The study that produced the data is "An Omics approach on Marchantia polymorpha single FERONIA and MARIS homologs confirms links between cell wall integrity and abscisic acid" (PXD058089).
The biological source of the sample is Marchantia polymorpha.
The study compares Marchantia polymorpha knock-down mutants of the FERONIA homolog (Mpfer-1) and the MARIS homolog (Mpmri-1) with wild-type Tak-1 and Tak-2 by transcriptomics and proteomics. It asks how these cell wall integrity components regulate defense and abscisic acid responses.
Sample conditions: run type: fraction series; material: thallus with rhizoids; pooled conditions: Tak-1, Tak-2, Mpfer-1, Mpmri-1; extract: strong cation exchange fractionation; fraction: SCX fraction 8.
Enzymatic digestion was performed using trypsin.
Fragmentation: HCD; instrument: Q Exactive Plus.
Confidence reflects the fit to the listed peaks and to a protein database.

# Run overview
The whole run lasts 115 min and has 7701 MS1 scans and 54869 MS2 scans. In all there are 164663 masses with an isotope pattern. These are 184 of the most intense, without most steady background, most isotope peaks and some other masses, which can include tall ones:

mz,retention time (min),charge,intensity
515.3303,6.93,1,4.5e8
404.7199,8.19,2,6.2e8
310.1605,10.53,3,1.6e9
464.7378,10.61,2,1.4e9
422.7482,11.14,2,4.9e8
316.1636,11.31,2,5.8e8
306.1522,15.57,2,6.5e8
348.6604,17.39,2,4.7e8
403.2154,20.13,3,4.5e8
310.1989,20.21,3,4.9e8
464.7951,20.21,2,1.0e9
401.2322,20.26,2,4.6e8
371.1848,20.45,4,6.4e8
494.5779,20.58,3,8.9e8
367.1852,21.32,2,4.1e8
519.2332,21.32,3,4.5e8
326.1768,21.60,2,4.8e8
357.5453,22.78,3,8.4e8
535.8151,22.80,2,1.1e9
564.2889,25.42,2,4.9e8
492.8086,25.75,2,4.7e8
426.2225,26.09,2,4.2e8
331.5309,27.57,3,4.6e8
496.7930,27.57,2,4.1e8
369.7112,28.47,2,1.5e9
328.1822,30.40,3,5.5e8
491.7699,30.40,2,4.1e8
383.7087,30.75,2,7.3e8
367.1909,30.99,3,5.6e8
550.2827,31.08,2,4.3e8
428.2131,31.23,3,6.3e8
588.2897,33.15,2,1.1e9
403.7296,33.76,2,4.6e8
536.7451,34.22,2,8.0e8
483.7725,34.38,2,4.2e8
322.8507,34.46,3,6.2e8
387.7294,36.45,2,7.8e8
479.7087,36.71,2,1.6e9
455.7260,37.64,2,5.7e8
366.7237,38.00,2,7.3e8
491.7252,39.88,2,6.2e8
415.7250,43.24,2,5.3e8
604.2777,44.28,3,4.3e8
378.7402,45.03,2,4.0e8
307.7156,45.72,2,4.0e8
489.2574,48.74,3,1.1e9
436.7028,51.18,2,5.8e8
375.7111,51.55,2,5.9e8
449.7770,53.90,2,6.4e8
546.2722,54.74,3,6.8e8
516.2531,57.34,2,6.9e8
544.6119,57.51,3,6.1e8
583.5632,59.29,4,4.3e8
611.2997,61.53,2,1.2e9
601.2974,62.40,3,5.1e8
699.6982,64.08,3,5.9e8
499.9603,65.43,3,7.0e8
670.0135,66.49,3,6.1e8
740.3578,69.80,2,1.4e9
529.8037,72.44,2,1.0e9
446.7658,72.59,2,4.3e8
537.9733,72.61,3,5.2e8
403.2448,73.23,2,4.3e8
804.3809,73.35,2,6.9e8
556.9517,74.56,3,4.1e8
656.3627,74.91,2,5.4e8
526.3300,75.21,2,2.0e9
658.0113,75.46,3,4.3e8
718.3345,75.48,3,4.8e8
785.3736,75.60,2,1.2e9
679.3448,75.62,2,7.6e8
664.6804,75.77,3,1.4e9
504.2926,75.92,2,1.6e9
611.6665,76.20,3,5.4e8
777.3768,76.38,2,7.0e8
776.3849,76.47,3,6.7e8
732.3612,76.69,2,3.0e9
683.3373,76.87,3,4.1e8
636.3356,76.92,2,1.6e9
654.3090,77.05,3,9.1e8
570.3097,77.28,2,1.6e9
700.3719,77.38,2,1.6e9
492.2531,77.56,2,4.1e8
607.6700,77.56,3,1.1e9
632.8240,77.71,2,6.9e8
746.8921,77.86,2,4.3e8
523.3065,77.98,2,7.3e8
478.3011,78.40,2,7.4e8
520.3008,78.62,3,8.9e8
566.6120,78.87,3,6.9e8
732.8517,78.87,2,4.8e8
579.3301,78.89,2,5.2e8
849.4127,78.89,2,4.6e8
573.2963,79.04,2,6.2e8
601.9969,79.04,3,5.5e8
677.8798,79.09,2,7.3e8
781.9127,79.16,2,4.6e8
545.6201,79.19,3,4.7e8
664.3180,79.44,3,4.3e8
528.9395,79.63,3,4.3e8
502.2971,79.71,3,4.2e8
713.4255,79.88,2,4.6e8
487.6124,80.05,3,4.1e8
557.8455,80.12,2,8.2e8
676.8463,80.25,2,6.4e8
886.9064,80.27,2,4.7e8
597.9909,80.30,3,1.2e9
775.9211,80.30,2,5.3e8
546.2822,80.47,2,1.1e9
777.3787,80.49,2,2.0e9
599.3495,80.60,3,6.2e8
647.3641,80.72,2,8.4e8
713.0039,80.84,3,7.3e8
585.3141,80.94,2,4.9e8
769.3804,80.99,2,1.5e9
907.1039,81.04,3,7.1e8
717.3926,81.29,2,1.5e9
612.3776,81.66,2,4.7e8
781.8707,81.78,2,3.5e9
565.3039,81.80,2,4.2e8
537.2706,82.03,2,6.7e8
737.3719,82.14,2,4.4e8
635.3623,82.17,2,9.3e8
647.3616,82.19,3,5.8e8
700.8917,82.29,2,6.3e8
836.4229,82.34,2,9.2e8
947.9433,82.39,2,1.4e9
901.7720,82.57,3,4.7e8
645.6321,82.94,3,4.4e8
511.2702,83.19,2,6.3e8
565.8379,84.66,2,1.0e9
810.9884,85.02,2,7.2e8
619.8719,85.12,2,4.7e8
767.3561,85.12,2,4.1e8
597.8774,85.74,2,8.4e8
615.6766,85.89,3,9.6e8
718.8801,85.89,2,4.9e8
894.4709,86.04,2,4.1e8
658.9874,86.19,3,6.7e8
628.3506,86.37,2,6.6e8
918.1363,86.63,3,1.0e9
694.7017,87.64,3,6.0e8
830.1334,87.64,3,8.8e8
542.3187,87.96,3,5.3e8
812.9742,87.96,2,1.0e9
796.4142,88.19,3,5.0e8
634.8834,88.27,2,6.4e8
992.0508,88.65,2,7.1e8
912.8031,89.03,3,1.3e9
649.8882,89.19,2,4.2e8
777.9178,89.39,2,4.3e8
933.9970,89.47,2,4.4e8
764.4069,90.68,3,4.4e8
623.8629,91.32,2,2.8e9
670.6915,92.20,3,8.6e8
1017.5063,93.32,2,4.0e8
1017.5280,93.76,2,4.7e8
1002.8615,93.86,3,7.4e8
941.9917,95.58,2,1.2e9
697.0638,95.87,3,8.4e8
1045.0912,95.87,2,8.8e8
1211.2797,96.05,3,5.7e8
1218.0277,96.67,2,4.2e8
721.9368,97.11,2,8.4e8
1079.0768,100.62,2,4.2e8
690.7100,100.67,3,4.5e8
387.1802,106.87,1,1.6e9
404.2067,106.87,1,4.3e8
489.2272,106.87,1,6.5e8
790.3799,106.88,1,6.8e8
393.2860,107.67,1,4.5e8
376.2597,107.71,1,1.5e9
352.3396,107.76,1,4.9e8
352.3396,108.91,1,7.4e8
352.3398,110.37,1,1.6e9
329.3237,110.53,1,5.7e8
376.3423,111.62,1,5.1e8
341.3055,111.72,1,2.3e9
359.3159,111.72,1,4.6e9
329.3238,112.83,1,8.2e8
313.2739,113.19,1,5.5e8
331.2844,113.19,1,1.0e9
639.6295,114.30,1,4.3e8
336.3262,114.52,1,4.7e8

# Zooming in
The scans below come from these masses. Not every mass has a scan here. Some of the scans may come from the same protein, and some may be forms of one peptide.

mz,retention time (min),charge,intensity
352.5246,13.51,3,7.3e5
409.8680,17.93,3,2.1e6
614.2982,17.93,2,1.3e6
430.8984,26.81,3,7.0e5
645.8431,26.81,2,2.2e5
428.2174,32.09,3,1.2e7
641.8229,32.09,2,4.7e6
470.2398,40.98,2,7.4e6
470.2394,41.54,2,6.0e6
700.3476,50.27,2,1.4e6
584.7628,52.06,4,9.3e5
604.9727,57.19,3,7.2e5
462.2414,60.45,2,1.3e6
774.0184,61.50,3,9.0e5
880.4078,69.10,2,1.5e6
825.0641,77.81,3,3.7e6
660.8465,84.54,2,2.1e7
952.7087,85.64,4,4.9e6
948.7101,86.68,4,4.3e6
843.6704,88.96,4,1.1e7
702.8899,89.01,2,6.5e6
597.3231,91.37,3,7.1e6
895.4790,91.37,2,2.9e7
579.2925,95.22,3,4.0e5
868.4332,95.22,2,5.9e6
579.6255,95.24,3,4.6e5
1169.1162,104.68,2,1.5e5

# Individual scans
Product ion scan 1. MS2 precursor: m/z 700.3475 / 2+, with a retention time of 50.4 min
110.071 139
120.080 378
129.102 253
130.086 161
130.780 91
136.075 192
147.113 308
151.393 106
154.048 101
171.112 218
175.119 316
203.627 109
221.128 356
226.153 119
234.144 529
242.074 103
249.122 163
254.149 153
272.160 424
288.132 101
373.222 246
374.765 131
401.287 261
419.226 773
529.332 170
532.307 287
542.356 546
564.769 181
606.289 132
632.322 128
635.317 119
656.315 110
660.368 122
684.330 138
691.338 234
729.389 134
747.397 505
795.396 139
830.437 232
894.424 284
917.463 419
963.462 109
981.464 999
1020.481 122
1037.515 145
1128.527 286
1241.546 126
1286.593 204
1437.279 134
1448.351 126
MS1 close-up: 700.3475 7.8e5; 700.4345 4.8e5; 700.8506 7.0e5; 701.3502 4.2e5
Peaks accounted for: 147.113 y1; 234.144 y2; 532.307 y5; 660.368 y6; 747.397 y7; 894.424 y8; 1128.527 y10; 564.769 y10++; 1286.593 y12; 171.112 b2; 272.160 b3; 419.226 b4; 981.464 b9; 129.102 y1-H2O; 130.086 y1-NH3; 729.389 y7-H2O; 830.437 y8-CH4SO; 917.463 y9-CH4SO; 606.289 y11-H2O++; 254.149 b3-H2O; 963.462 b9-H2O; 1020.481 b10-H2O; 691.338 precursor-H2O++; 221.128 internal-TF-CO; 249.122 internal-TF; 120.080 imm. F
Sequence: LGTFSM(+15.99)SQLGQSK (prob. 99%)

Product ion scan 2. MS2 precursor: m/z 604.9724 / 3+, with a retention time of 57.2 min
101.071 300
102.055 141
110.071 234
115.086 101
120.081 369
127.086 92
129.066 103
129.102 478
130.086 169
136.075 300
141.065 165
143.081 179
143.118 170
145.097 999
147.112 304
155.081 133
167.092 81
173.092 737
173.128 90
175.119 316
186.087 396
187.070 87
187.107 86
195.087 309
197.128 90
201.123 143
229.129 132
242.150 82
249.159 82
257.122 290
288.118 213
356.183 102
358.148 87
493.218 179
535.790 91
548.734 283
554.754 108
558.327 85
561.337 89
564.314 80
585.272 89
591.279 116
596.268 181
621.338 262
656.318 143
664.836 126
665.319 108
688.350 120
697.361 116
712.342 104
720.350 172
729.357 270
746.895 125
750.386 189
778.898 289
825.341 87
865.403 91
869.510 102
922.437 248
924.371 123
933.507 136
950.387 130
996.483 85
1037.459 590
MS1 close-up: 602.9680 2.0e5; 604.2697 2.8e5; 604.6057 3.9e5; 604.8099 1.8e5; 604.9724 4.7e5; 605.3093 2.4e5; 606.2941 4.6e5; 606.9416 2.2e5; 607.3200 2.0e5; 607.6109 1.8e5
Peaks accounted for: 175.119 y1; 933.507 y9; 535.790 y10++; 664.836 y13++; 729.357 y14++; 778.898 y15++; 186.087 b3; 257.122 b4; 656.318 y13-NH3++; 697.361 y14-CH4SO++; 720.350 y14-H2O++; 746.895 y15-CH4SO++; 229.129 a4; 242.150 internal-AAV; 102.055 imm. E; 110.071 imm. H
Sequence: GGAAVESNGHGLGM(+15.99)GLTLR (prob. 90%)

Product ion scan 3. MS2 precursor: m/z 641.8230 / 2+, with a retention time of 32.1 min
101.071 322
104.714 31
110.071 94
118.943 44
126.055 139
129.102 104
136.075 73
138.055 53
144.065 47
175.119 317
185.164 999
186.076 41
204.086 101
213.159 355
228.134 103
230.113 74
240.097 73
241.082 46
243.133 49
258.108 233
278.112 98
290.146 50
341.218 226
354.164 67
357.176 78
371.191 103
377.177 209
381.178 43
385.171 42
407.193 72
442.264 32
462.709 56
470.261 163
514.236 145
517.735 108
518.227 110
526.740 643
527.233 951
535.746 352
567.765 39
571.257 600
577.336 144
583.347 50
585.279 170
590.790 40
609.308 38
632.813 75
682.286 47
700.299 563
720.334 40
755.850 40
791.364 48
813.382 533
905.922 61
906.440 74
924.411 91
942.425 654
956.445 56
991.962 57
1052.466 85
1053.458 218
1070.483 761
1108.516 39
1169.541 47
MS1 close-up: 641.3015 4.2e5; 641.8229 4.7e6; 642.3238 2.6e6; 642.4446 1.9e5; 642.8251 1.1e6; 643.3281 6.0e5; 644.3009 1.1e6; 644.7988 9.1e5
Peaks accounted for: 175.119 y1; 290.146 y2; 377.177 y3; 514.236 y4; 571.257 y5; 700.299 y6; 813.382 y7; 407.193 y7++; 942.425 y8; 1070.483 y9; 535.746 y9++; 1169.541 y10; 585.279 y10++; 213.159 b2; 341.218 b3; 470.261 b4; 583.347 b5; 1108.516 b10; 682.286 y6-H2O; 924.411 y8-H2O; 462.709 y8-H2O++; 1052.466 y9-H2O; 1053.458 y9-NH3; 526.740 y9-H2O++; 527.233 y9-NH3++; 185.164 a2; 442.264 a4; 632.813 precursor-H2O++; 228.134 internal-VQ; 230.113 internal-QE-CO; 240.097 internal-QE-H2O; 243.133 internal-EL; 258.108 internal-QE; 357.176 internal-VQE; 371.191 internal-QEL; 101.071 imm. Q; 110.071 imm. H
Sequence: LVQELEGHSDR (prob. 99%)

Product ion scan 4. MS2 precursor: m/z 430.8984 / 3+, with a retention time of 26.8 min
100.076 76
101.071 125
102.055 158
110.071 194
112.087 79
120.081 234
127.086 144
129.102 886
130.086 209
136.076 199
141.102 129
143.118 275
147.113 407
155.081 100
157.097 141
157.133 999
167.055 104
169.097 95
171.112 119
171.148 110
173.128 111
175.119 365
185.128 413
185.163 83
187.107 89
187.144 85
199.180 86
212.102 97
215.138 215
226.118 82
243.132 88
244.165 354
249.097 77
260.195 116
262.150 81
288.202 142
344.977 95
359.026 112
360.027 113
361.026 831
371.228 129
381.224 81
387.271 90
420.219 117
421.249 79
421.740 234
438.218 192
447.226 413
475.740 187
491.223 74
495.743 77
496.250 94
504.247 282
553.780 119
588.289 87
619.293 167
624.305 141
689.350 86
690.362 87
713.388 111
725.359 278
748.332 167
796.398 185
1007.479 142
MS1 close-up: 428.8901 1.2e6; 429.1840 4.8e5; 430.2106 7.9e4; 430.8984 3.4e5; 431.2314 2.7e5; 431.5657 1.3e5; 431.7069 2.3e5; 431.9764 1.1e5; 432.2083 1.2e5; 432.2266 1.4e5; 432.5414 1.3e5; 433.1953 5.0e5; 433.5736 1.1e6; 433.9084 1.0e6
Peaks accounted for: 147.113 y1; 244.165 y2; 381.224 y3; 496.250 y4; 624.305 y5; 725.359 y6; 796.398 y7; 447.226 y8++; 475.740 y9++; 1007.479 y10; 504.247 y10++; 553.780 y11++; 185.128 b2; 129.102 y1-H2O; 130.086 y1-NH3; 438.218 y8-H2O++; 157.133 a2; 212.102 internal-GGP; 226.118 internal-GPA; 101.071 imm. Q; 110.071 imm. H
Sequence: ALVGGPATQDHPK (prob. 99%)

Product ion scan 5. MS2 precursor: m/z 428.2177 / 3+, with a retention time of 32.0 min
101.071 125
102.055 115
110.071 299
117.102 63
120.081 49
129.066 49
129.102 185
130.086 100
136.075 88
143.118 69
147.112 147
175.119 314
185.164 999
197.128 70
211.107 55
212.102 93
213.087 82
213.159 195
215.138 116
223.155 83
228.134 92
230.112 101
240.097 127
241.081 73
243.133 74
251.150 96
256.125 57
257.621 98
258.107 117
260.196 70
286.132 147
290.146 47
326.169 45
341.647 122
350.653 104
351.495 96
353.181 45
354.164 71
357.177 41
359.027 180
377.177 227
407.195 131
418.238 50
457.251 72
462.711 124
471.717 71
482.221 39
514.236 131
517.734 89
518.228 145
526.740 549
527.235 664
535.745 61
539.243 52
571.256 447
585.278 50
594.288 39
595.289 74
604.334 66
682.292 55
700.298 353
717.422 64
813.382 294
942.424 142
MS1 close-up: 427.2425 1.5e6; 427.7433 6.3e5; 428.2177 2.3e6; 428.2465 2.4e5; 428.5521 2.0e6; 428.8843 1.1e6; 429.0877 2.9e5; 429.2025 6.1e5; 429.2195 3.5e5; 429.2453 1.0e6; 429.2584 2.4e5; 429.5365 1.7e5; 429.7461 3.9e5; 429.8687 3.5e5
The same neutral mass as scan 3, at another charge and at about the same time. Shared peaks include that scan's y4, y5, y6, y7, y7++, y8, y9++ and y10++.
Peaks accounted for: 175.119 y1; 290.146 y2; 377.177 y3; 514.236 y4; 257.621 y4++; 571.256 y5; 286.132 y5++; 700.298 y6; 350.653 y6++; 813.382 y7; 407.195 y7++; 942.424 y8; 471.717 y8++; 535.745 y9++; 585.278 y10++; 213.159 b2; 682.292 y6-H2O; 341.647 y6-H2O++; 462.711 y8-H2O++; 526.740 y9-H2O++; 527.235 y9-NH3++; 185.164 a2; 215.138 internal-EL-CO; 228.134 internal-VQ; 230.112 internal-QE-CO; 240.097 internal-QE-H2O; 243.133 internal-EL; 258.107 internal-QE; 357.177 internal-VQE; 101.071 imm. Q; 102.055 imm. E; 110.071 imm. H
Sequence: LVQELEGHSDR (prob. 99%)

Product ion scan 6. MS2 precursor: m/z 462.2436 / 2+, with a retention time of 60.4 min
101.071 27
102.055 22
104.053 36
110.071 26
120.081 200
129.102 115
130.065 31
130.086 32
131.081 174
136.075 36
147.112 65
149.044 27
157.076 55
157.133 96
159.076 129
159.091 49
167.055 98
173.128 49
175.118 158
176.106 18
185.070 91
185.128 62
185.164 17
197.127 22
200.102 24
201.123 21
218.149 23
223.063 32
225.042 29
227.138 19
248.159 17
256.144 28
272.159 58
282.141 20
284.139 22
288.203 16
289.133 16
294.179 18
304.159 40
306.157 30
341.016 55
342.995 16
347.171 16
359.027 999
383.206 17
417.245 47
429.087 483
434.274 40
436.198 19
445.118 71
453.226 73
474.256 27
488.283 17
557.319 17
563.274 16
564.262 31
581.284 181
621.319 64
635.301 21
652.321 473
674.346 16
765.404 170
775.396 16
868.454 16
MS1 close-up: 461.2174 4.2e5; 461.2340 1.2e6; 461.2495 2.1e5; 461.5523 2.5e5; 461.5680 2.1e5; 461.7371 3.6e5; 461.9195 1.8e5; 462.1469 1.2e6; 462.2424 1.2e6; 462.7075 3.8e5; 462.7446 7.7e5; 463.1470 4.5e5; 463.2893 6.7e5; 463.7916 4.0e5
Peaks accounted for: 175.118 y1; 306.157 y2; 453.226 y3; 581.284 y4; 652.321 y5; 765.404 y6; 383.206 y6++; 159.076 b2; 272.159 b3; 289.133 y2-NH3; 436.198 y3-NH3; 563.274 y4-H2O; 564.262 y4-NH3; 131.081 a2; 347.171 internal-AQF; 101.071 imm. Q; 104.053 imm. M; 120.081 imm. F
Sequence: SAIAQFMR (prob. 99%)

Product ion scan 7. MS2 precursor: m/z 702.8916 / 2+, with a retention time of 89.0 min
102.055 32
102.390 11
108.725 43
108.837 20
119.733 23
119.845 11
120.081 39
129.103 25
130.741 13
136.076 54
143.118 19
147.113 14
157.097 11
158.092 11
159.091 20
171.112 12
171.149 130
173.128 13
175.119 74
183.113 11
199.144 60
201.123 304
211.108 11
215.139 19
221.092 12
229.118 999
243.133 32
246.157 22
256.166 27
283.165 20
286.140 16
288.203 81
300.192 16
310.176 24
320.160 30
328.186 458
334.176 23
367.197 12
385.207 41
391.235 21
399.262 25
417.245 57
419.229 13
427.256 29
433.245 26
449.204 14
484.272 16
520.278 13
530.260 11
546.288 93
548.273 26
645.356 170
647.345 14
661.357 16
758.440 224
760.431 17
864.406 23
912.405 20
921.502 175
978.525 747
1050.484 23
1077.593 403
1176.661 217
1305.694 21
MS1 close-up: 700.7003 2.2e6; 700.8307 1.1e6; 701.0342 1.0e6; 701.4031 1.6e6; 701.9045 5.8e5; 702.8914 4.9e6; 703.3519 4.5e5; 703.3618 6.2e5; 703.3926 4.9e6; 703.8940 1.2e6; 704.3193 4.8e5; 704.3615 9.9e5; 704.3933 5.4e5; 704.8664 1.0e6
Peaks accounted for: 175.119 y1; 288.203 y2; 417.245 y3; 546.288 y4; 645.356 y5; 758.440 y6; 921.502 y7; 978.525 y8; 1077.593 y9; 1176.661 y10; 1305.694 y11; 229.118 b2; 328.186 b3; 427.256 b4; 484.272 b5; 647.345 b6; 158.092 y1-NH3; 211.108 b2-H2O; 310.176 b3-H2O; 201.123 a2; 300.192 a3; 399.262 a4; 129.103 internal-VG-CO; 157.097 internal-VG; 171.149 internal-VV-CO; 199.144 internal-VV; 215.139 internal-EL-CO; 221.092 internal-GY; 243.133 internal-EL; 256.166 internal-VVG; 320.160 internal-VGY; 334.176 internal-GYL; 385.207 internal-EVVG; 419.229 internal-VVGY; 433.245 internal-VGYL; 102.055 imm. E; 136.076 imm. Y
Sequence: VEVVGYLVEELR (prob. 99%)

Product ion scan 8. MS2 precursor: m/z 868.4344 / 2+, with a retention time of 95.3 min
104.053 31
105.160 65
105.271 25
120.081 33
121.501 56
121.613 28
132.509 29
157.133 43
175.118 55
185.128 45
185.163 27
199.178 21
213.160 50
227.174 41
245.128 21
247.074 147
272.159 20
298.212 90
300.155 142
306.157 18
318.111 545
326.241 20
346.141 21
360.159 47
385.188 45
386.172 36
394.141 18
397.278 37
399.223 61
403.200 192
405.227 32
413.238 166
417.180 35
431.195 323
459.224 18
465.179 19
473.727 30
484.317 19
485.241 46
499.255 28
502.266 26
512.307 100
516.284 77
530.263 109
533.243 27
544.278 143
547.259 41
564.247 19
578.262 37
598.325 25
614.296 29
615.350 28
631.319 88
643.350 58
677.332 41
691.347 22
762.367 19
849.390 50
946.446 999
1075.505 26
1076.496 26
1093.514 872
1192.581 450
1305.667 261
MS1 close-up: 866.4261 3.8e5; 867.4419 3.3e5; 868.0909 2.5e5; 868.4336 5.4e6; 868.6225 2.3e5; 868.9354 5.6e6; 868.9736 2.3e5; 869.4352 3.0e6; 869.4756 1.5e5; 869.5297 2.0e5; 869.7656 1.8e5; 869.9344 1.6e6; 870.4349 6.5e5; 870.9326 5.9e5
Peaks accounted for: 175.118 y1; 306.157 y2; 405.227 y3; 631.319 y5; 762.367 y6; 849.390 y7; 946.446 y8; 473.727 y8++; 1093.514 y9; 547.259 y9++; 1192.581 y10; 1305.667 y11; 247.074 b2; 318.111 b3; 431.195 b4; 544.278 b5; 643.350 b6; 614.296 y5-NH3; 1075.505 y9-H2O; 1076.496 y9-NH3; 403.200 a4; 516.284 a5; 615.350 a6; 157.133 internal-AI-CO; 185.128 internal-AI; 185.163 internal-LV-CO; 199.178 internal-IL-CO; 213.160 internal-LV; 227.174 internal-IL; 245.128 internal-FP; 298.212 internal-AIL; 300.155 internal-DAI; 326.241 internal-ILV; 360.159 internal-EVM; 397.278 internal-AILV; 413.238 internal-DAIL; 104.053 imm. M; 120.081 imm. F
Sequence: MDAILVFPSMPEVMR (prob. 99%)

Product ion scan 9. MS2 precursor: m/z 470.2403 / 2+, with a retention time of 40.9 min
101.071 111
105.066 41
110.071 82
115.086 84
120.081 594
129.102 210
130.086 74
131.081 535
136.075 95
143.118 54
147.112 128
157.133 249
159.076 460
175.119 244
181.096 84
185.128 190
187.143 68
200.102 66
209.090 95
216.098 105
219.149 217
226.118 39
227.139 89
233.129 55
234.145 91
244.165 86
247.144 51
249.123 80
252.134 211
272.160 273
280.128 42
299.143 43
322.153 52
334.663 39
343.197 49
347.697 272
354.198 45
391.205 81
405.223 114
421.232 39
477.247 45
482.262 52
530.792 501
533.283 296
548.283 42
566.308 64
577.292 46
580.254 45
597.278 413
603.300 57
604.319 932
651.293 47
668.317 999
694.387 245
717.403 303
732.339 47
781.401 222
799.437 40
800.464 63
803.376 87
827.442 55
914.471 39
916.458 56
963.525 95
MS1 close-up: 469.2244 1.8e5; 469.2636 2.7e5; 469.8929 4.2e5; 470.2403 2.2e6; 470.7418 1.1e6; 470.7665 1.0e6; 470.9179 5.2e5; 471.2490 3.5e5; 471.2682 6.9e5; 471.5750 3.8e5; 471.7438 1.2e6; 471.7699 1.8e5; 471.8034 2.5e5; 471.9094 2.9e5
Against scan 6, the neutral mass is about 15.99 Da heavier. Shared peaks include that scan's b2, b3 and y1. Moved by the same mass, divided by the ion's charge: that scan's y2 to 322.153, y4 to 597.278, y5 to 668.317, y6 to 781.401, y6++ to 391.205.
Peaks accounted for: 175.119 y1; 322.153 y2; 597.278 y4; 299.143 y4++; 668.317 y5; 334.663 y5++; 781.401 y6; 391.205 y6++; 159.076 b2; 272.160 b3; 343.197 b4; 405.223 y3-CH4SO; 533.283 y4-CH4SO; 580.254 y4-NH3; 604.319 y5-CH4SO; 651.293 y5-NH3; 717.403 y6-CH4SO; 131.081 a2; 244.165 a3; 157.133 internal-AI-CO; 185.128 internal-AI; 200.102 internal-AQ; 101.071 imm. Q; 120.081 imm. F
Sequence: SAIAQFM(+15.99)R (prob. 95%)

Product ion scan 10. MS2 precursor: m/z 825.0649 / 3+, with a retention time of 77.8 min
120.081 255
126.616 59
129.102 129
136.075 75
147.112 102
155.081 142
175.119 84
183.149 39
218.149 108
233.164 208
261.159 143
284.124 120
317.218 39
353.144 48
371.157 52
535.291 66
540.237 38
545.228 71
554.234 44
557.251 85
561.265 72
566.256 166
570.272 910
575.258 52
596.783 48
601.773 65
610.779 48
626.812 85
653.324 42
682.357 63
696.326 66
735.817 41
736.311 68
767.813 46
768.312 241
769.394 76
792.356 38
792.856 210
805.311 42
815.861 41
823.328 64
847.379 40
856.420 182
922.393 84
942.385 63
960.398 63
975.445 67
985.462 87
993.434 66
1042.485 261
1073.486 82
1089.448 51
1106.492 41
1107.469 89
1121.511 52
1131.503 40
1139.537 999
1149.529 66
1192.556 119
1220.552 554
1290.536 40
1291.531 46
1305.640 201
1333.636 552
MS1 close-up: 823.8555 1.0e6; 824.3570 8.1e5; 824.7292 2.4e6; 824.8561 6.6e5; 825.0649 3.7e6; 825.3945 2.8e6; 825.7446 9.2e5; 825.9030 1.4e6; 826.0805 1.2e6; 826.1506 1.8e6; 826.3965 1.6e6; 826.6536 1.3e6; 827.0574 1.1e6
Peaks accounted for: 147.112 y1; 218.149 y2; 317.218 y3; 535.291 y5; 682.357 y6; 769.394 y7; 856.420 y8; 985.462 y9; 1042.485 y10; 1139.537 y11; 570.272 y11++; 626.812 y12++; 261.159 b2; 975.445 b8; 575.258 b10++; 1220.552 b11; 610.779 b11++; 1333.636 b12; 129.102 y1-H2O; 561.265 y11-H2O++; 1305.640 y13-H2O; 653.324 y13-H2O++; 1131.503 b10-H2O; 566.256 b10-H2O++; 601.773 b11-H2O++; 233.164 a2; 1192.556 a11; 155.081 internal-PG; 284.124 internal-PGE; 371.157 internal-PGES; 120.081 imm. F
Sequence: IFAENREDSSALPGESSFSMVAK as its M+1 isotope (prob. 99%)

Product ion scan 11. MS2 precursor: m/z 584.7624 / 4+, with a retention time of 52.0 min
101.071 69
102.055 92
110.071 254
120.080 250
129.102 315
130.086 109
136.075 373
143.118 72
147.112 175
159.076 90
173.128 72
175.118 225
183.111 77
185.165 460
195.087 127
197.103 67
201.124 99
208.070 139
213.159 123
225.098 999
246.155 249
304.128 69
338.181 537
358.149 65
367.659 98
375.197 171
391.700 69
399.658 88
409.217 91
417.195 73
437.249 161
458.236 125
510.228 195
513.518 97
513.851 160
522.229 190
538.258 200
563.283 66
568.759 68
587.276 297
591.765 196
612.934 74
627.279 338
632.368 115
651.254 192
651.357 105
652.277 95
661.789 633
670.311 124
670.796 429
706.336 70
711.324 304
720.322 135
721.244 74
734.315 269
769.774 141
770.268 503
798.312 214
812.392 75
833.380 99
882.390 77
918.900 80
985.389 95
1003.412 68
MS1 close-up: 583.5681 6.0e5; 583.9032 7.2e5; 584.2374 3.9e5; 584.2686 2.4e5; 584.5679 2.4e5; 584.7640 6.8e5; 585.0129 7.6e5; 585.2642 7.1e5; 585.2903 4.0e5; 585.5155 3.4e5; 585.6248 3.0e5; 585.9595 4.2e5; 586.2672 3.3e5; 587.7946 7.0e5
Peaks accounted for: 175.118 y1; 246.155 y2; 375.197 y3; 522.229 y4; 798.312 y6; 399.658 y6++; 225.098 b2; 338.181 b3; 437.249 b4; 882.390 b9; 510.228 b10++; 591.765 b11++; 627.279 b12++; 670.796 b13++; 720.322 b14++; 458.236 y4-CH4SO; 587.276 y5-CH4SO; 734.315 y6-CH4SO; 367.659 y6-CH4SO++; 833.380 y7-CH4SO; 568.759 y10-H2O++; 661.789 b13-H2O++; 711.324 b14-H2O++; 197.103 a2; 159.076 internal-TG; 173.128 internal-VT-CO; 183.111 internal-VT-H2O; 185.165 internal-IV-CO; 195.087 internal-GH; 201.124 internal-VT; 213.159 internal-IV; 358.149 internal-GHY; 102.055 imm. E; 110.071 imm. H; 136.075 imm. Y
Sequence: SHIVTGDDGHYASVVM(+15.99)EM(+15.99)EAR (prob. 99%)

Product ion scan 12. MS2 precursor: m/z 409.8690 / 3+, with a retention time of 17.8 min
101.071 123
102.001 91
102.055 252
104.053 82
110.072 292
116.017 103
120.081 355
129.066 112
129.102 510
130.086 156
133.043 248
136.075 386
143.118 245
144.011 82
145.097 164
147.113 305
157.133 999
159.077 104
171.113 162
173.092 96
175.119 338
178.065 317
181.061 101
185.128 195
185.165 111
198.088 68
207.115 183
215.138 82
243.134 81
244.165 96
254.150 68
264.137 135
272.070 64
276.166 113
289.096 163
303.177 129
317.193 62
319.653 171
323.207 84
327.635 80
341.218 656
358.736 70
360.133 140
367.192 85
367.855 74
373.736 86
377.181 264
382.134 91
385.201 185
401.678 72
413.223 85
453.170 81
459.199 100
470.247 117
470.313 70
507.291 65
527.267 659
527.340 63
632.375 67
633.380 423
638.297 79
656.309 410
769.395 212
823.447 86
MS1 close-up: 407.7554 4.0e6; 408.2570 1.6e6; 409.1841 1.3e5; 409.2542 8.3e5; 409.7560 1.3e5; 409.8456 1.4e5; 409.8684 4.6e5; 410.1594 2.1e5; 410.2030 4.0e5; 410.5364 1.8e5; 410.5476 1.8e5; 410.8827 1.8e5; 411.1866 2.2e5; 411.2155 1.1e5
Peaks accounted for: 175.119 y1; 276.166 y2; 413.223 y3; 207.115 y3++; 470.247 y4; 527.267 y5; 264.137 y5++; 656.309 y6; 769.395 y7; 385.201 y7++; 289.096 b2; 360.133 b3; 459.199 b4; 638.297 y6-H2O; 319.653 y6-H2O++; 272.070 b2-NH3; 133.043 a1; 101.071 imm. Q; 102.055 imm. E; 110.072 imm. H
Sequence: C(+57.02)QAVLEGGHTR (prob. 99%)

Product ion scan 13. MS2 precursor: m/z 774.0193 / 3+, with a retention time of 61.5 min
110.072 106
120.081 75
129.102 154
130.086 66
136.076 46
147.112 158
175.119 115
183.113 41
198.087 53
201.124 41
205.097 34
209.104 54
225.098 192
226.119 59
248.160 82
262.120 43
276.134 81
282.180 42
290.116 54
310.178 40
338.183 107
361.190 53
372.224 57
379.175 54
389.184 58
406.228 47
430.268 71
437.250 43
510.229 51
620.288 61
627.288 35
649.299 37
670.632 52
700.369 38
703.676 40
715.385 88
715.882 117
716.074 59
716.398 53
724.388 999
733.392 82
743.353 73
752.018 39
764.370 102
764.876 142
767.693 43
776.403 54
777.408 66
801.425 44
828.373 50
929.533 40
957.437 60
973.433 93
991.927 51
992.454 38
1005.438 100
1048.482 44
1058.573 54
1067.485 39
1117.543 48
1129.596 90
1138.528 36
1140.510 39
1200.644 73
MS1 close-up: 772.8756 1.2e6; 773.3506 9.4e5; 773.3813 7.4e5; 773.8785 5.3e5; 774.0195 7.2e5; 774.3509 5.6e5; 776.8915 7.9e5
Against scan 11, this peptide measures about 15.98 Da lighter. Recurring here: scan 11's b2, b3, b4, b10++, b12++ and y1.
Peaks accounted for: 175.119 y1; 1067.485 y9; 1138.528 y10; 991.927 y18++; 1048.482 y19++; 225.098 b2; 338.183 b3; 437.250 b4; 510.229 b10++; 627.288 b12++; 973.433 b18++; 110.072 imm. H; 136.076 imm. Y
Sequence: SHIVTGDDGHYASVVM(+15.99)EMEAR (prob. 60%) or SHIVTGDDGHYASVVMEM(+15.99)EAR (prob. 30%)

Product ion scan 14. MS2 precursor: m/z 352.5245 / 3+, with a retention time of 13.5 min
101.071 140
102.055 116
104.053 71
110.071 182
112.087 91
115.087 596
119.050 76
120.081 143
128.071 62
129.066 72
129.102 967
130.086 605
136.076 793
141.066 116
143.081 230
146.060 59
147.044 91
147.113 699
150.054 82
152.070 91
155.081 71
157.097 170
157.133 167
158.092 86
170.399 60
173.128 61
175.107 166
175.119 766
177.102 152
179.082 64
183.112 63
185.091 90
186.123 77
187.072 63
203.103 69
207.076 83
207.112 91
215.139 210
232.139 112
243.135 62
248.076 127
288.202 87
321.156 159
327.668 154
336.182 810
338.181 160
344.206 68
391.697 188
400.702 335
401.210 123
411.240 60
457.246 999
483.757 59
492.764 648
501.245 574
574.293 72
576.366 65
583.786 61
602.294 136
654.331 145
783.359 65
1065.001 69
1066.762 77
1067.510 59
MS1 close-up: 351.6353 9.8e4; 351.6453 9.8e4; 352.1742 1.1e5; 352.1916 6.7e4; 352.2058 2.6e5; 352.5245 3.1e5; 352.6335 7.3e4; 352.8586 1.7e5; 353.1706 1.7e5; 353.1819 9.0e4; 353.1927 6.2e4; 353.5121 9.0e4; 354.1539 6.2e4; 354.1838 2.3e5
Peaks accounted for: 175.119 y1; 336.182 y5++; 400.702 y6++; 457.246 y7++; 492.764 y8++; 143.081 b2; 158.092 y1-NH3; 654.331 y5-NH3; 327.668 y5-NH3++; 391.697 y6-H2O++; 483.757 y8-H2O++; 115.087 a2; 101.071 imm. Q; 102.055 imm. E; 112.087 imm. R-NH3
Sequence: AALEPQRDR (prob. 95%)

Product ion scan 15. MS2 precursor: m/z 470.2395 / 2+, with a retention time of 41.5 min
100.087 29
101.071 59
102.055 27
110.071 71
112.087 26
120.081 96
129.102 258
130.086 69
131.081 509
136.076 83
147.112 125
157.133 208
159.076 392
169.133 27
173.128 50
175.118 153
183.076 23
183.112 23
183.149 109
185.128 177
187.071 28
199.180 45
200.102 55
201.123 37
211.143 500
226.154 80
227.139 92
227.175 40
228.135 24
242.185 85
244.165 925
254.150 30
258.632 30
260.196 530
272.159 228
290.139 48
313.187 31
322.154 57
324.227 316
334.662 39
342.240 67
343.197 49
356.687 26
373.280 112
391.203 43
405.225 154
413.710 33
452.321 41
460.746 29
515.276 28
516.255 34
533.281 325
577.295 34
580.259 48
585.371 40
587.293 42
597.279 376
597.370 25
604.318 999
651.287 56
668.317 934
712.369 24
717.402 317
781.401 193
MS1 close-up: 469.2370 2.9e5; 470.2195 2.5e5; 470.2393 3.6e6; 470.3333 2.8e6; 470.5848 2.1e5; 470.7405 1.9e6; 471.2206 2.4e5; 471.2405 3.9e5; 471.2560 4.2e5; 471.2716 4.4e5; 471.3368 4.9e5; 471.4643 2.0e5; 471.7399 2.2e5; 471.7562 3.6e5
Same precursor as scan 9. Shared peaks include that scan's b4, y1, y2, y4, y5, y5++, y6 and y6++.
Peaks accounted for: 175.118 y1; 322.154 y2; 597.279 y4; 668.317 y5; 334.662 y5++; 781.401 y6; 391.203 y6++; 159.076 b2; 272.159 b3; 343.197 b4; 405.225 y3-CH4SO; 533.281 y4-CH4SO; 580.259 y4-NH3; 604.318 y5-CH4SO; 651.287 y5-NH3; 717.402 y6-CH4SO; 254.150 b3-H2O; 131.081 a2; 244.165 a3; 157.133 internal-AI-CO; 185.128 internal-AI; 200.102 internal-AQ; 313.187 internal-IAQ; 101.071 imm. Q; 112.087 imm. R-NH3; 120.081 imm. F
Sequence: SAIAQFM(+15.99)R (prob. 95%)

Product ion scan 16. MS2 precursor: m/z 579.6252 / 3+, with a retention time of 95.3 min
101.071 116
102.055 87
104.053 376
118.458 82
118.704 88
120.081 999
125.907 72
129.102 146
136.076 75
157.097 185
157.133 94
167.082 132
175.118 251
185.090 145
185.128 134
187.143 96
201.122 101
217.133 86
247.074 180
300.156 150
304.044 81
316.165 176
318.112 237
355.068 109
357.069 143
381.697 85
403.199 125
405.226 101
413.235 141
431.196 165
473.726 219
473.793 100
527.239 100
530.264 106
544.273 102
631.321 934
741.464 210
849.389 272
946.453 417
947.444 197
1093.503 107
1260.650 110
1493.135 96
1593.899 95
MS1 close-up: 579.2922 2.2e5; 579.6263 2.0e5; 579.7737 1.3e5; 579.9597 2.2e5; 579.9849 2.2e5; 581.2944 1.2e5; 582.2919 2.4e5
Peaks accounted for: 175.118 y1; 405.226 y3; 631.321 y5; 316.165 y5++; 849.389 y7; 946.453 y8; 473.726 y8++; 1093.503 y9; 247.074 b2; 318.112 b3; 431.196 b4; 544.273 b5; 403.199 a4; 157.097 internal-PS-CO; 157.133 internal-AI-CO; 167.082 internal-PS-H2O; 185.090 internal-PS; 185.128 internal-AI; 300.156 internal-DAI; 413.235 internal-DAIL; 102.055 imm. E; 104.053 imm. M; 120.081 imm. F
Sequence: MDAILVFPSMPEVMR as its M+1 isotope (prob. 99%)

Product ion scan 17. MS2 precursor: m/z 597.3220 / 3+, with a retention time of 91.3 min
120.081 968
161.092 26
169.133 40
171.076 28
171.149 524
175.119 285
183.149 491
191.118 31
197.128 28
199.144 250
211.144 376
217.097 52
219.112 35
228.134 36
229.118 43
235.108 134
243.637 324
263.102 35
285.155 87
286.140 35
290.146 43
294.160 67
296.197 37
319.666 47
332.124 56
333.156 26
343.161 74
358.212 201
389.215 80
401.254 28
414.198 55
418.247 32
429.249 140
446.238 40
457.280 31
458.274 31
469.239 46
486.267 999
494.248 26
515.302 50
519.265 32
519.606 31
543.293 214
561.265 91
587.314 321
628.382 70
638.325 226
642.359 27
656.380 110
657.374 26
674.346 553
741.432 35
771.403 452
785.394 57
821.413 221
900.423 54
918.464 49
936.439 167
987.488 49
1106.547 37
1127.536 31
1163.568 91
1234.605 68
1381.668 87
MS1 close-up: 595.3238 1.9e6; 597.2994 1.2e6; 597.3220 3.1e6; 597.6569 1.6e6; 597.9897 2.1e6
Peaks accounted for: 175.119 y1; 290.146 y2; 389.215 y3; 486.267 y4; 243.637 y4++; 587.314 y5; 294.160 y5++; 674.346 y6; 821.413 y7; 936.439 y8; 1106.547 y10; 1163.568 y11; 1234.605 y12; 1381.668 y13; 199.144 b2; 296.197 b3; 741.432 b8; 469.239 y4-NH3; 285.155 y5-H2O++; 171.149 a2; 169.133 internal-VP-CO; 183.149 internal-PI-CO; 191.118 internal-FA-CO; 197.128 internal-VP; 211.144 internal-PI; 217.097 internal-FS-H2O; 219.112 internal-FA; 228.134 internal-GGL; 229.118 internal-LD; 235.108 internal-FS; 263.102 internal-DF; 286.140 internal-GLD; 333.156 internal-FAGG; 343.161 internal-GGLD; 358.212 internal-PIF; 429.249 internal-PIFA; 457.280 internal-VPIF; 543.293 internal-PIFAGG; 120.081 imm. F
Sequence: VVPIFAGGLDFSTPVDR (prob. 99%)

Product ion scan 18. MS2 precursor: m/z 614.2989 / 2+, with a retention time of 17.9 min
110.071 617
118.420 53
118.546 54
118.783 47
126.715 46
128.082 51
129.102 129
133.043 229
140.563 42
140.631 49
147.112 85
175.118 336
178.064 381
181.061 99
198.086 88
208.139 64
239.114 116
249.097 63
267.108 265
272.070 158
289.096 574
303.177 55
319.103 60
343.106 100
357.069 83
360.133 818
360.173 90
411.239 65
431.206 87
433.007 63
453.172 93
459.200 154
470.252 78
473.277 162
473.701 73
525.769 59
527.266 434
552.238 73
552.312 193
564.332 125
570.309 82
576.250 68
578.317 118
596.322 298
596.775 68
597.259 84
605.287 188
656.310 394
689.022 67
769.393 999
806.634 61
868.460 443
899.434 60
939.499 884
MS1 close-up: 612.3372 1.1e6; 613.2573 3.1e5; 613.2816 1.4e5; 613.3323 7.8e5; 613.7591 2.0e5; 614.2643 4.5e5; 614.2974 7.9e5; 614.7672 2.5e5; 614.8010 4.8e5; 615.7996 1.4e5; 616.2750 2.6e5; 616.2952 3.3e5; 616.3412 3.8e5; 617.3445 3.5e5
The same neutral mass as scan 12, at another charge and at about the same time. Shared peaks include scan 12's b2, b3, b4, y1, y5, y6 and y7.
Peaks accounted for: 175.118 y1; 527.266 y5; 656.310 y6; 769.393 y7; 868.460 y8; 939.499 y9; 289.096 b2; 360.133 b3; 459.200 b4; 525.769 y10-NH3++; 272.070 b2-NH3; 343.106 b3-NH3; 133.043 a1; 431.206 a4; 605.287 precursor-H2O++; 239.114 internal-HT; 110.071 imm. H
Sequence: C(+57.02)QAVLEGGHTR (prob. 99%)

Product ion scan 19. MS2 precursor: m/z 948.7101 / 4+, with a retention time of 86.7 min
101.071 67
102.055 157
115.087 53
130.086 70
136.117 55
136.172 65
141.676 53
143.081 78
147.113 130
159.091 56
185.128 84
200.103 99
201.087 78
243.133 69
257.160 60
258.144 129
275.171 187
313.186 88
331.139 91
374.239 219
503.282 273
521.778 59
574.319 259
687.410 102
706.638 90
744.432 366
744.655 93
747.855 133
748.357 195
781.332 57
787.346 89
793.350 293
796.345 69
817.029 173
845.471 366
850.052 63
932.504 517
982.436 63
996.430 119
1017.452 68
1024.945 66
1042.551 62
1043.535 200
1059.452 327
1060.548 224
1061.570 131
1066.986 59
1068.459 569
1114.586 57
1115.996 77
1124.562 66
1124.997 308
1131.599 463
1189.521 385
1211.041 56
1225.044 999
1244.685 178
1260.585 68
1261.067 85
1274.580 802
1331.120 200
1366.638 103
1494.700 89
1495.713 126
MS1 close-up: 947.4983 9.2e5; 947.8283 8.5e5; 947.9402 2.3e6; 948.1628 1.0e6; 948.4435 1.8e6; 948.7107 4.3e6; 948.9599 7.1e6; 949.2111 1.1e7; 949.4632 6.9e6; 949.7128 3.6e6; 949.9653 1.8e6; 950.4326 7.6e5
Peaks accounted for: 147.113 y1; 275.171 y2; 374.239 y3; 503.282 y4; 574.319 y5; 687.410 y6; 744.432 y7; 845.471 y8; 932.504 y9; 1131.599 y11; 1244.685 y12; 143.081 b2; 781.332 b8; 796.345 b15++; 996.430 b19++; 1024.945 b20++; 1124.997 b22++; 1189.521 b23++; 793.350 b23+++; 1225.044 b24++; 817.029 b24+++; 1274.580 b25++; 850.052 b25+++; 1331.120 b26++; 1366.638 b27++; 130.086 y1-NH3; 257.160 y2-H2O; 258.144 y2-NH3; 1042.551 y10-H2O; 1043.535 y10-NH3; 521.778 y10-H2O++; 1114.586 y11-NH3; 787.346 b15-H2O++; 1059.452 b21-H2O++; 1115.996 b22-H2O++; 115.087 a2; 185.128 internal-IA; 200.103 internal-AQ; 201.087 internal-AE; 243.133 internal-IE; 313.186 internal-IAQ; 101.071 imm. Q; 102.055 imm. E
Sequence: AASGEPMHAESGYFRPTSDGSIEAVIAQSTGLAEVQK (prob. 98%)

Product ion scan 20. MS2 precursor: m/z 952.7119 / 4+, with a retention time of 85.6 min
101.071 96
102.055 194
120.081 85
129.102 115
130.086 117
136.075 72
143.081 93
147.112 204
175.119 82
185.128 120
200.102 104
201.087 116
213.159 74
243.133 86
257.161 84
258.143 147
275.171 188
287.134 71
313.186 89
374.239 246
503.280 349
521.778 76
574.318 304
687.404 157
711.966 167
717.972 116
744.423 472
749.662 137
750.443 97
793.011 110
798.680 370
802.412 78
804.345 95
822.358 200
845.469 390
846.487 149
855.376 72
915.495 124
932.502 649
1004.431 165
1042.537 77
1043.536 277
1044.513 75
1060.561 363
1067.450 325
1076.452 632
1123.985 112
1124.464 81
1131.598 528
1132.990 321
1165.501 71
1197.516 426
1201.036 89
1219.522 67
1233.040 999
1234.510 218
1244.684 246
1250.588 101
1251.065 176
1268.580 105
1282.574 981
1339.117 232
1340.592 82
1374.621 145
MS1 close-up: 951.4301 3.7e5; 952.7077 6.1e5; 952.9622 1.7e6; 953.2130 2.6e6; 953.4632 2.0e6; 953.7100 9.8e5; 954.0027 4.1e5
Compared with scan 19, the neutral mass is about 16.01 Da heavier. Shared peaks include that scan's y4, y5, y6, y7, y8, y9, y11 and y12. Shifted by that mass, divided by the ion's charge: scan 19's b15++ to 804.345, b19++ to 1004.431, b22++ to 1132.990, b23++ to 1197.516, b23+++ to 798.680.
Peaks accounted for: 147.112 y1; 275.171 y2; 374.239 y3; 503.280 y4; 574.318 y5; 687.404 y6; 744.423 y7; 845.469 y8; 932.502 y9; 1060.561 y10; 1131.598 y11; 1244.684 y12; 143.081 b2; 287.134 b4; 804.345 b15++; 1004.431 b19++; 1076.452 b21++; 717.972 b21+++; 1132.990 b22++; 1197.516 b23++; 798.680 b23+++; 1233.040 b24++; 822.358 b24+++; 1282.574 b25++; 855.376 b25+++; 1339.117 b26++; 1374.621 b27++; 129.102 y1-H2O; 130.086 y1-NH3; 257.161 y2-H2O; 258.143 y2-NH3; 1043.536 y10-NH3; 521.778 y10-H2O++; 1067.450 b21-H2O++; 1123.985 b22-H2O++; 185.128 internal-IA; 200.102 internal-AQ; 201.087 internal-AE; 213.159 internal-VI; 243.133 internal-IE; 313.186 internal-IAQ; 101.071 imm. Q; 102.055 imm. E; 120.081 imm. F; 136.075 imm. Y
Sequence: AASGEPM(+15.99)HAESGYFRPTSDGSIEAVIAQSTGLAEVQK (prob. 99%)

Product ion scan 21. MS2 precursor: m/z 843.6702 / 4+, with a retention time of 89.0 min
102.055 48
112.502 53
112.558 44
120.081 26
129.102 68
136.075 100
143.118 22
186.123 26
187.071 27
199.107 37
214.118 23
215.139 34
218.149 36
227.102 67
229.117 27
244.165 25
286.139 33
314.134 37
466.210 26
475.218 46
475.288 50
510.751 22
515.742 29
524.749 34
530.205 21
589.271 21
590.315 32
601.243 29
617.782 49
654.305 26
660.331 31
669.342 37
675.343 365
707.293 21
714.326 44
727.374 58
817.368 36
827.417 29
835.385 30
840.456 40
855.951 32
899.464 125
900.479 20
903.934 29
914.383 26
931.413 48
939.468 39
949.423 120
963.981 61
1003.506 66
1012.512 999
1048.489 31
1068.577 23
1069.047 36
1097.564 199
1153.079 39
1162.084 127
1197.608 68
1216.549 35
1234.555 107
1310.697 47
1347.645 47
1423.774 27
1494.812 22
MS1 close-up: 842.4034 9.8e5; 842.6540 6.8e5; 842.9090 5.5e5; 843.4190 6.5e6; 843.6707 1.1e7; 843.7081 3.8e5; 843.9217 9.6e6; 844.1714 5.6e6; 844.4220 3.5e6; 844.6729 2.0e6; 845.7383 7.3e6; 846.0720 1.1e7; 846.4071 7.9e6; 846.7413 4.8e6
Peaks accounted for: 218.149 y2; 475.288 y4; 590.315 y5; 727.374 y6; 840.456 y7; 1068.577 y9; 1197.608 y10; 1310.697 y11; 1423.774 y12; 1494.812 y13; 855.951 y15++; 899.464 y16++; 963.981 y17++; 1012.512 y18++; 675.343 y18+++; 1069.047 y19++; 1097.564 y20++; 1162.084 y21++; 835.385 b7; 949.423 b8; 475.218 b8++; 1048.489 b9; 524.749 b9++; 589.271 b10++; 1234.555 b11; 617.782 b11++; 1347.645 b12; 129.102 y1-H2O; 1003.506 y18-H2O++; 1153.079 y21-H2O++; 654.305 b6-H2O; 817.368 b7-H2O; 931.413 b8-H2O; 466.210 b8-H2O++; 515.742 b9-H2O++; 102.055 a1; 215.139 a2; 186.123 internal-NV-CO; 187.071 internal-EG; 199.107 internal-PE-CO; 214.118 internal-NV; 227.102 internal-PE; 229.117 internal-VE; 286.139 internal-VEG; 314.134 internal-PES; 530.205 internal-PESSE; 601.243 internal-PESSEA; 136.075 imm. Y
Sequence: ELKEDGYNVEGLPESSEALIEEVIHDKEAK as its M+1 isotope (prob. 99%)

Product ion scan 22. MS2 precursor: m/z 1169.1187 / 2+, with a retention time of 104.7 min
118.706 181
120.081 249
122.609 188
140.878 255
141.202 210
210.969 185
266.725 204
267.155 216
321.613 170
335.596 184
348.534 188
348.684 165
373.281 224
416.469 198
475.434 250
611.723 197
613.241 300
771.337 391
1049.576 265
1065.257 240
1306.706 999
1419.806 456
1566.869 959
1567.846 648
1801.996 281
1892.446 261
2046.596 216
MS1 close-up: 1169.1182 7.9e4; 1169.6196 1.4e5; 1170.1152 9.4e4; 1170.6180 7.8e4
Peaks accounted for: 1049.576 y9; 1306.706 y12; 1419.806 y13; 1566.869 y14; 771.337 b7; 120.081 imm. F
Sequence: DLEDANIFIGSLIFVEELATK (prob. 60%) or something else (prob. 40%)

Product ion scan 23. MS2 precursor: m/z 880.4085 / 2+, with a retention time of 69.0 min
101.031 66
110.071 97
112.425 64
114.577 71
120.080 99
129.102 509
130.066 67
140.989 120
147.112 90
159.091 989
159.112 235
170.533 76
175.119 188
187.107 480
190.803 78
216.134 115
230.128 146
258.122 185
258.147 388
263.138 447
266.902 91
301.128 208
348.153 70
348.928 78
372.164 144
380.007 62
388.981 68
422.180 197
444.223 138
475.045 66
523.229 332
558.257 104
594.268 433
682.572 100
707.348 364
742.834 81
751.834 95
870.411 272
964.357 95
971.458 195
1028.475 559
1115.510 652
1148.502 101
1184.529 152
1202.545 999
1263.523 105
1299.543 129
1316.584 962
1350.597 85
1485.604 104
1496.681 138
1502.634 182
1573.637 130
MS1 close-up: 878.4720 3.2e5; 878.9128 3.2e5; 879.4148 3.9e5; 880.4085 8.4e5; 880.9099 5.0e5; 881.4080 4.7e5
Peaks accounted for: 175.119 y1; 422.180 y3; 523.229 y4; 594.268 y5; 707.348 y6; 870.411 y7; 971.458 y8; 1028.475 y9; 1115.510 y10; 1202.545 y11; 1316.584 y12; 751.834 y13++; 187.107 b2; 258.147 b3; 444.223 b4; 1184.529 y11-H2O; 742.834 y13-H2O++; 159.112 a2; 230.128 internal-AW-CO; 258.122 internal-AW; 301.128 internal-WN; 372.164 internal-AWN; 159.091 imm. W
Sequence: SVAWNSSGTYLATC(+57.02)SR (prob. 99%)

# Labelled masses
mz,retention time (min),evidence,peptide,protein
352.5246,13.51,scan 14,AALEPQRDR,magnesium chelatase (A0A176VWT1)
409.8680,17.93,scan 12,C(+57.02)QAVLEGGHTR,Probable cytosolic iron-sulfur protein assembly protein CIAO1 homolog (A0AAF6ARW9)
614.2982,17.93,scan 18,C(+57.02)QAVLEGGHTR,Probable cytosolic iron-sulfur protein assembly protein CIAO1 homolog (A0AAF6ARW9)
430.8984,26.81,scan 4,ALVGGPATQDHPK,magnesium chelatase (A0A176VWT1)
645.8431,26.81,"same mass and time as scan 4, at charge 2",ALVGGPATQDHPK,magnesium chelatase (A0A176VWT1)
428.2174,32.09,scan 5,LVQELEGHSDR,Probable cytosolic iron-sulfur protein assembly protein CIAO1 homolog (A0AAF6ARW9)
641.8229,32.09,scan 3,LVQELEGHSDR,Probable cytosolic iron-sulfur protein assembly protein CIAO1 homolog (A0AAF6ARW9)
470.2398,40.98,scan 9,SAIAQFM(+15.99)R,magnesium chelatase (A0A176VWT1)
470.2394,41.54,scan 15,SAIAQFM(+15.99)R,magnesium chelatase (A0A176VWT1)
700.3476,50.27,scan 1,LGTFSM(+15.99)SQLGQSK,magnesium chelatase (A0A176VWT1)
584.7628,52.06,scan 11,SHIVTGDDGHYASVVM(+15.99)EM(+15.99)EAR,magnesium chelatase (A0A176VWT1)
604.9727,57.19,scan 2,GGAAVESNGHGLGM(+15.99)GLTLR,Probable cytosolic iron-sulfur protein assembly protein CIAO1 homolog (A0AAF6ARW9)
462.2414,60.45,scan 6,SAIAQFMR,magnesium chelatase (A0A176VWT1)
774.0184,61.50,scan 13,SHIVTGDDGHYASVVM(+15.99)EMEAR (site uncertain),magnesium chelatase (A0A176VWT1)
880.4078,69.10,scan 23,SVAWNSSGTYLATC(+57.02)SR,Probable cytosolic iron-sulfur protein assembly protein CIAO1 homolog (A0AAF6ARW9)
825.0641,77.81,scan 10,IFAENREDSSALPGESSFSMVAK as its M+1 isotope,Probable cytosolic iron-sulfur protein assembly protein CIAO1 homolog (A0AAF6ARW9)
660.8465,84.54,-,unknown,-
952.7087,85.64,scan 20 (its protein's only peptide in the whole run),AASGEPM(+15.99)HAESGYFRPTSDGSIEAVIAQSTGLAEVQK,THAP4-like heme-binding domain-containing protein (A0A176VF91) (rests on one peptide)
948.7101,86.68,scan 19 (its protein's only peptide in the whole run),AASGEPMHAESGYFRPTSDGSIEAVIAQSTGLAEVQK,THAP4-like heme-binding domain-containing protein (A0A176VF91) (rests on one peptide)
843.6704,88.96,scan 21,ELKEDGYNVEGLPESSEALIEEVIHDKEAK as its M+1 isotope,magnesium chelatase (A0A176VWT1)
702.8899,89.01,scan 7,VEVVGYLVEELR,magnesium chelatase (A0A176VWT1)
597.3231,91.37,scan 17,VVPIFAGGLDFSTPVDR,magnesium chelatase (A0A176VWT1)
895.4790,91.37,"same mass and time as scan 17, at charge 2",VVPIFAGGLDFSTPVDR,magnesium chelatase (A0A176VWT1)
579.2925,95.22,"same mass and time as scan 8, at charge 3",MDAILVFPSMPEVMR,magnesium chelatase (A0A176VWT1)
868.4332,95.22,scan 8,MDAILVFPSMPEVMR,magnesium chelatase (A0A176VWT1)
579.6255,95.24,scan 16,MDAILVFPSMPEVMR as its M+1 isotope,magnesium chelatase (A0A176VWT1)
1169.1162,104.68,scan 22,DLEDANIFIGSLIFVEELATK (uncertain),"magnesium chelatase (A0A176VWT1), if the peptide is right"

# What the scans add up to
- Scans 1, 4, 6, 7, 8, 9, 11, 13, 14, 15, 16, 17 and 21: 9 peptides of magnesium chelatase (AXG93_2210s1010, A0A176VWT1). These scans cover residues 306-317, 351-374, 378-398, 529-549, 553-569, 591-603 and 731-760 of its 1579 residues. Scan 22 may belong here too.
- Scans 2, 3, 5, 10, 12, 18 and 23: 5 peptides of Probable cytosolic iron-sulfur protein assembly protein CIAO1 homolog (Mp_1g19480, A0AAF6ARW9). These scans cover residues 27-56, 95-105, 153-168 and 324-346 of its 390 residues.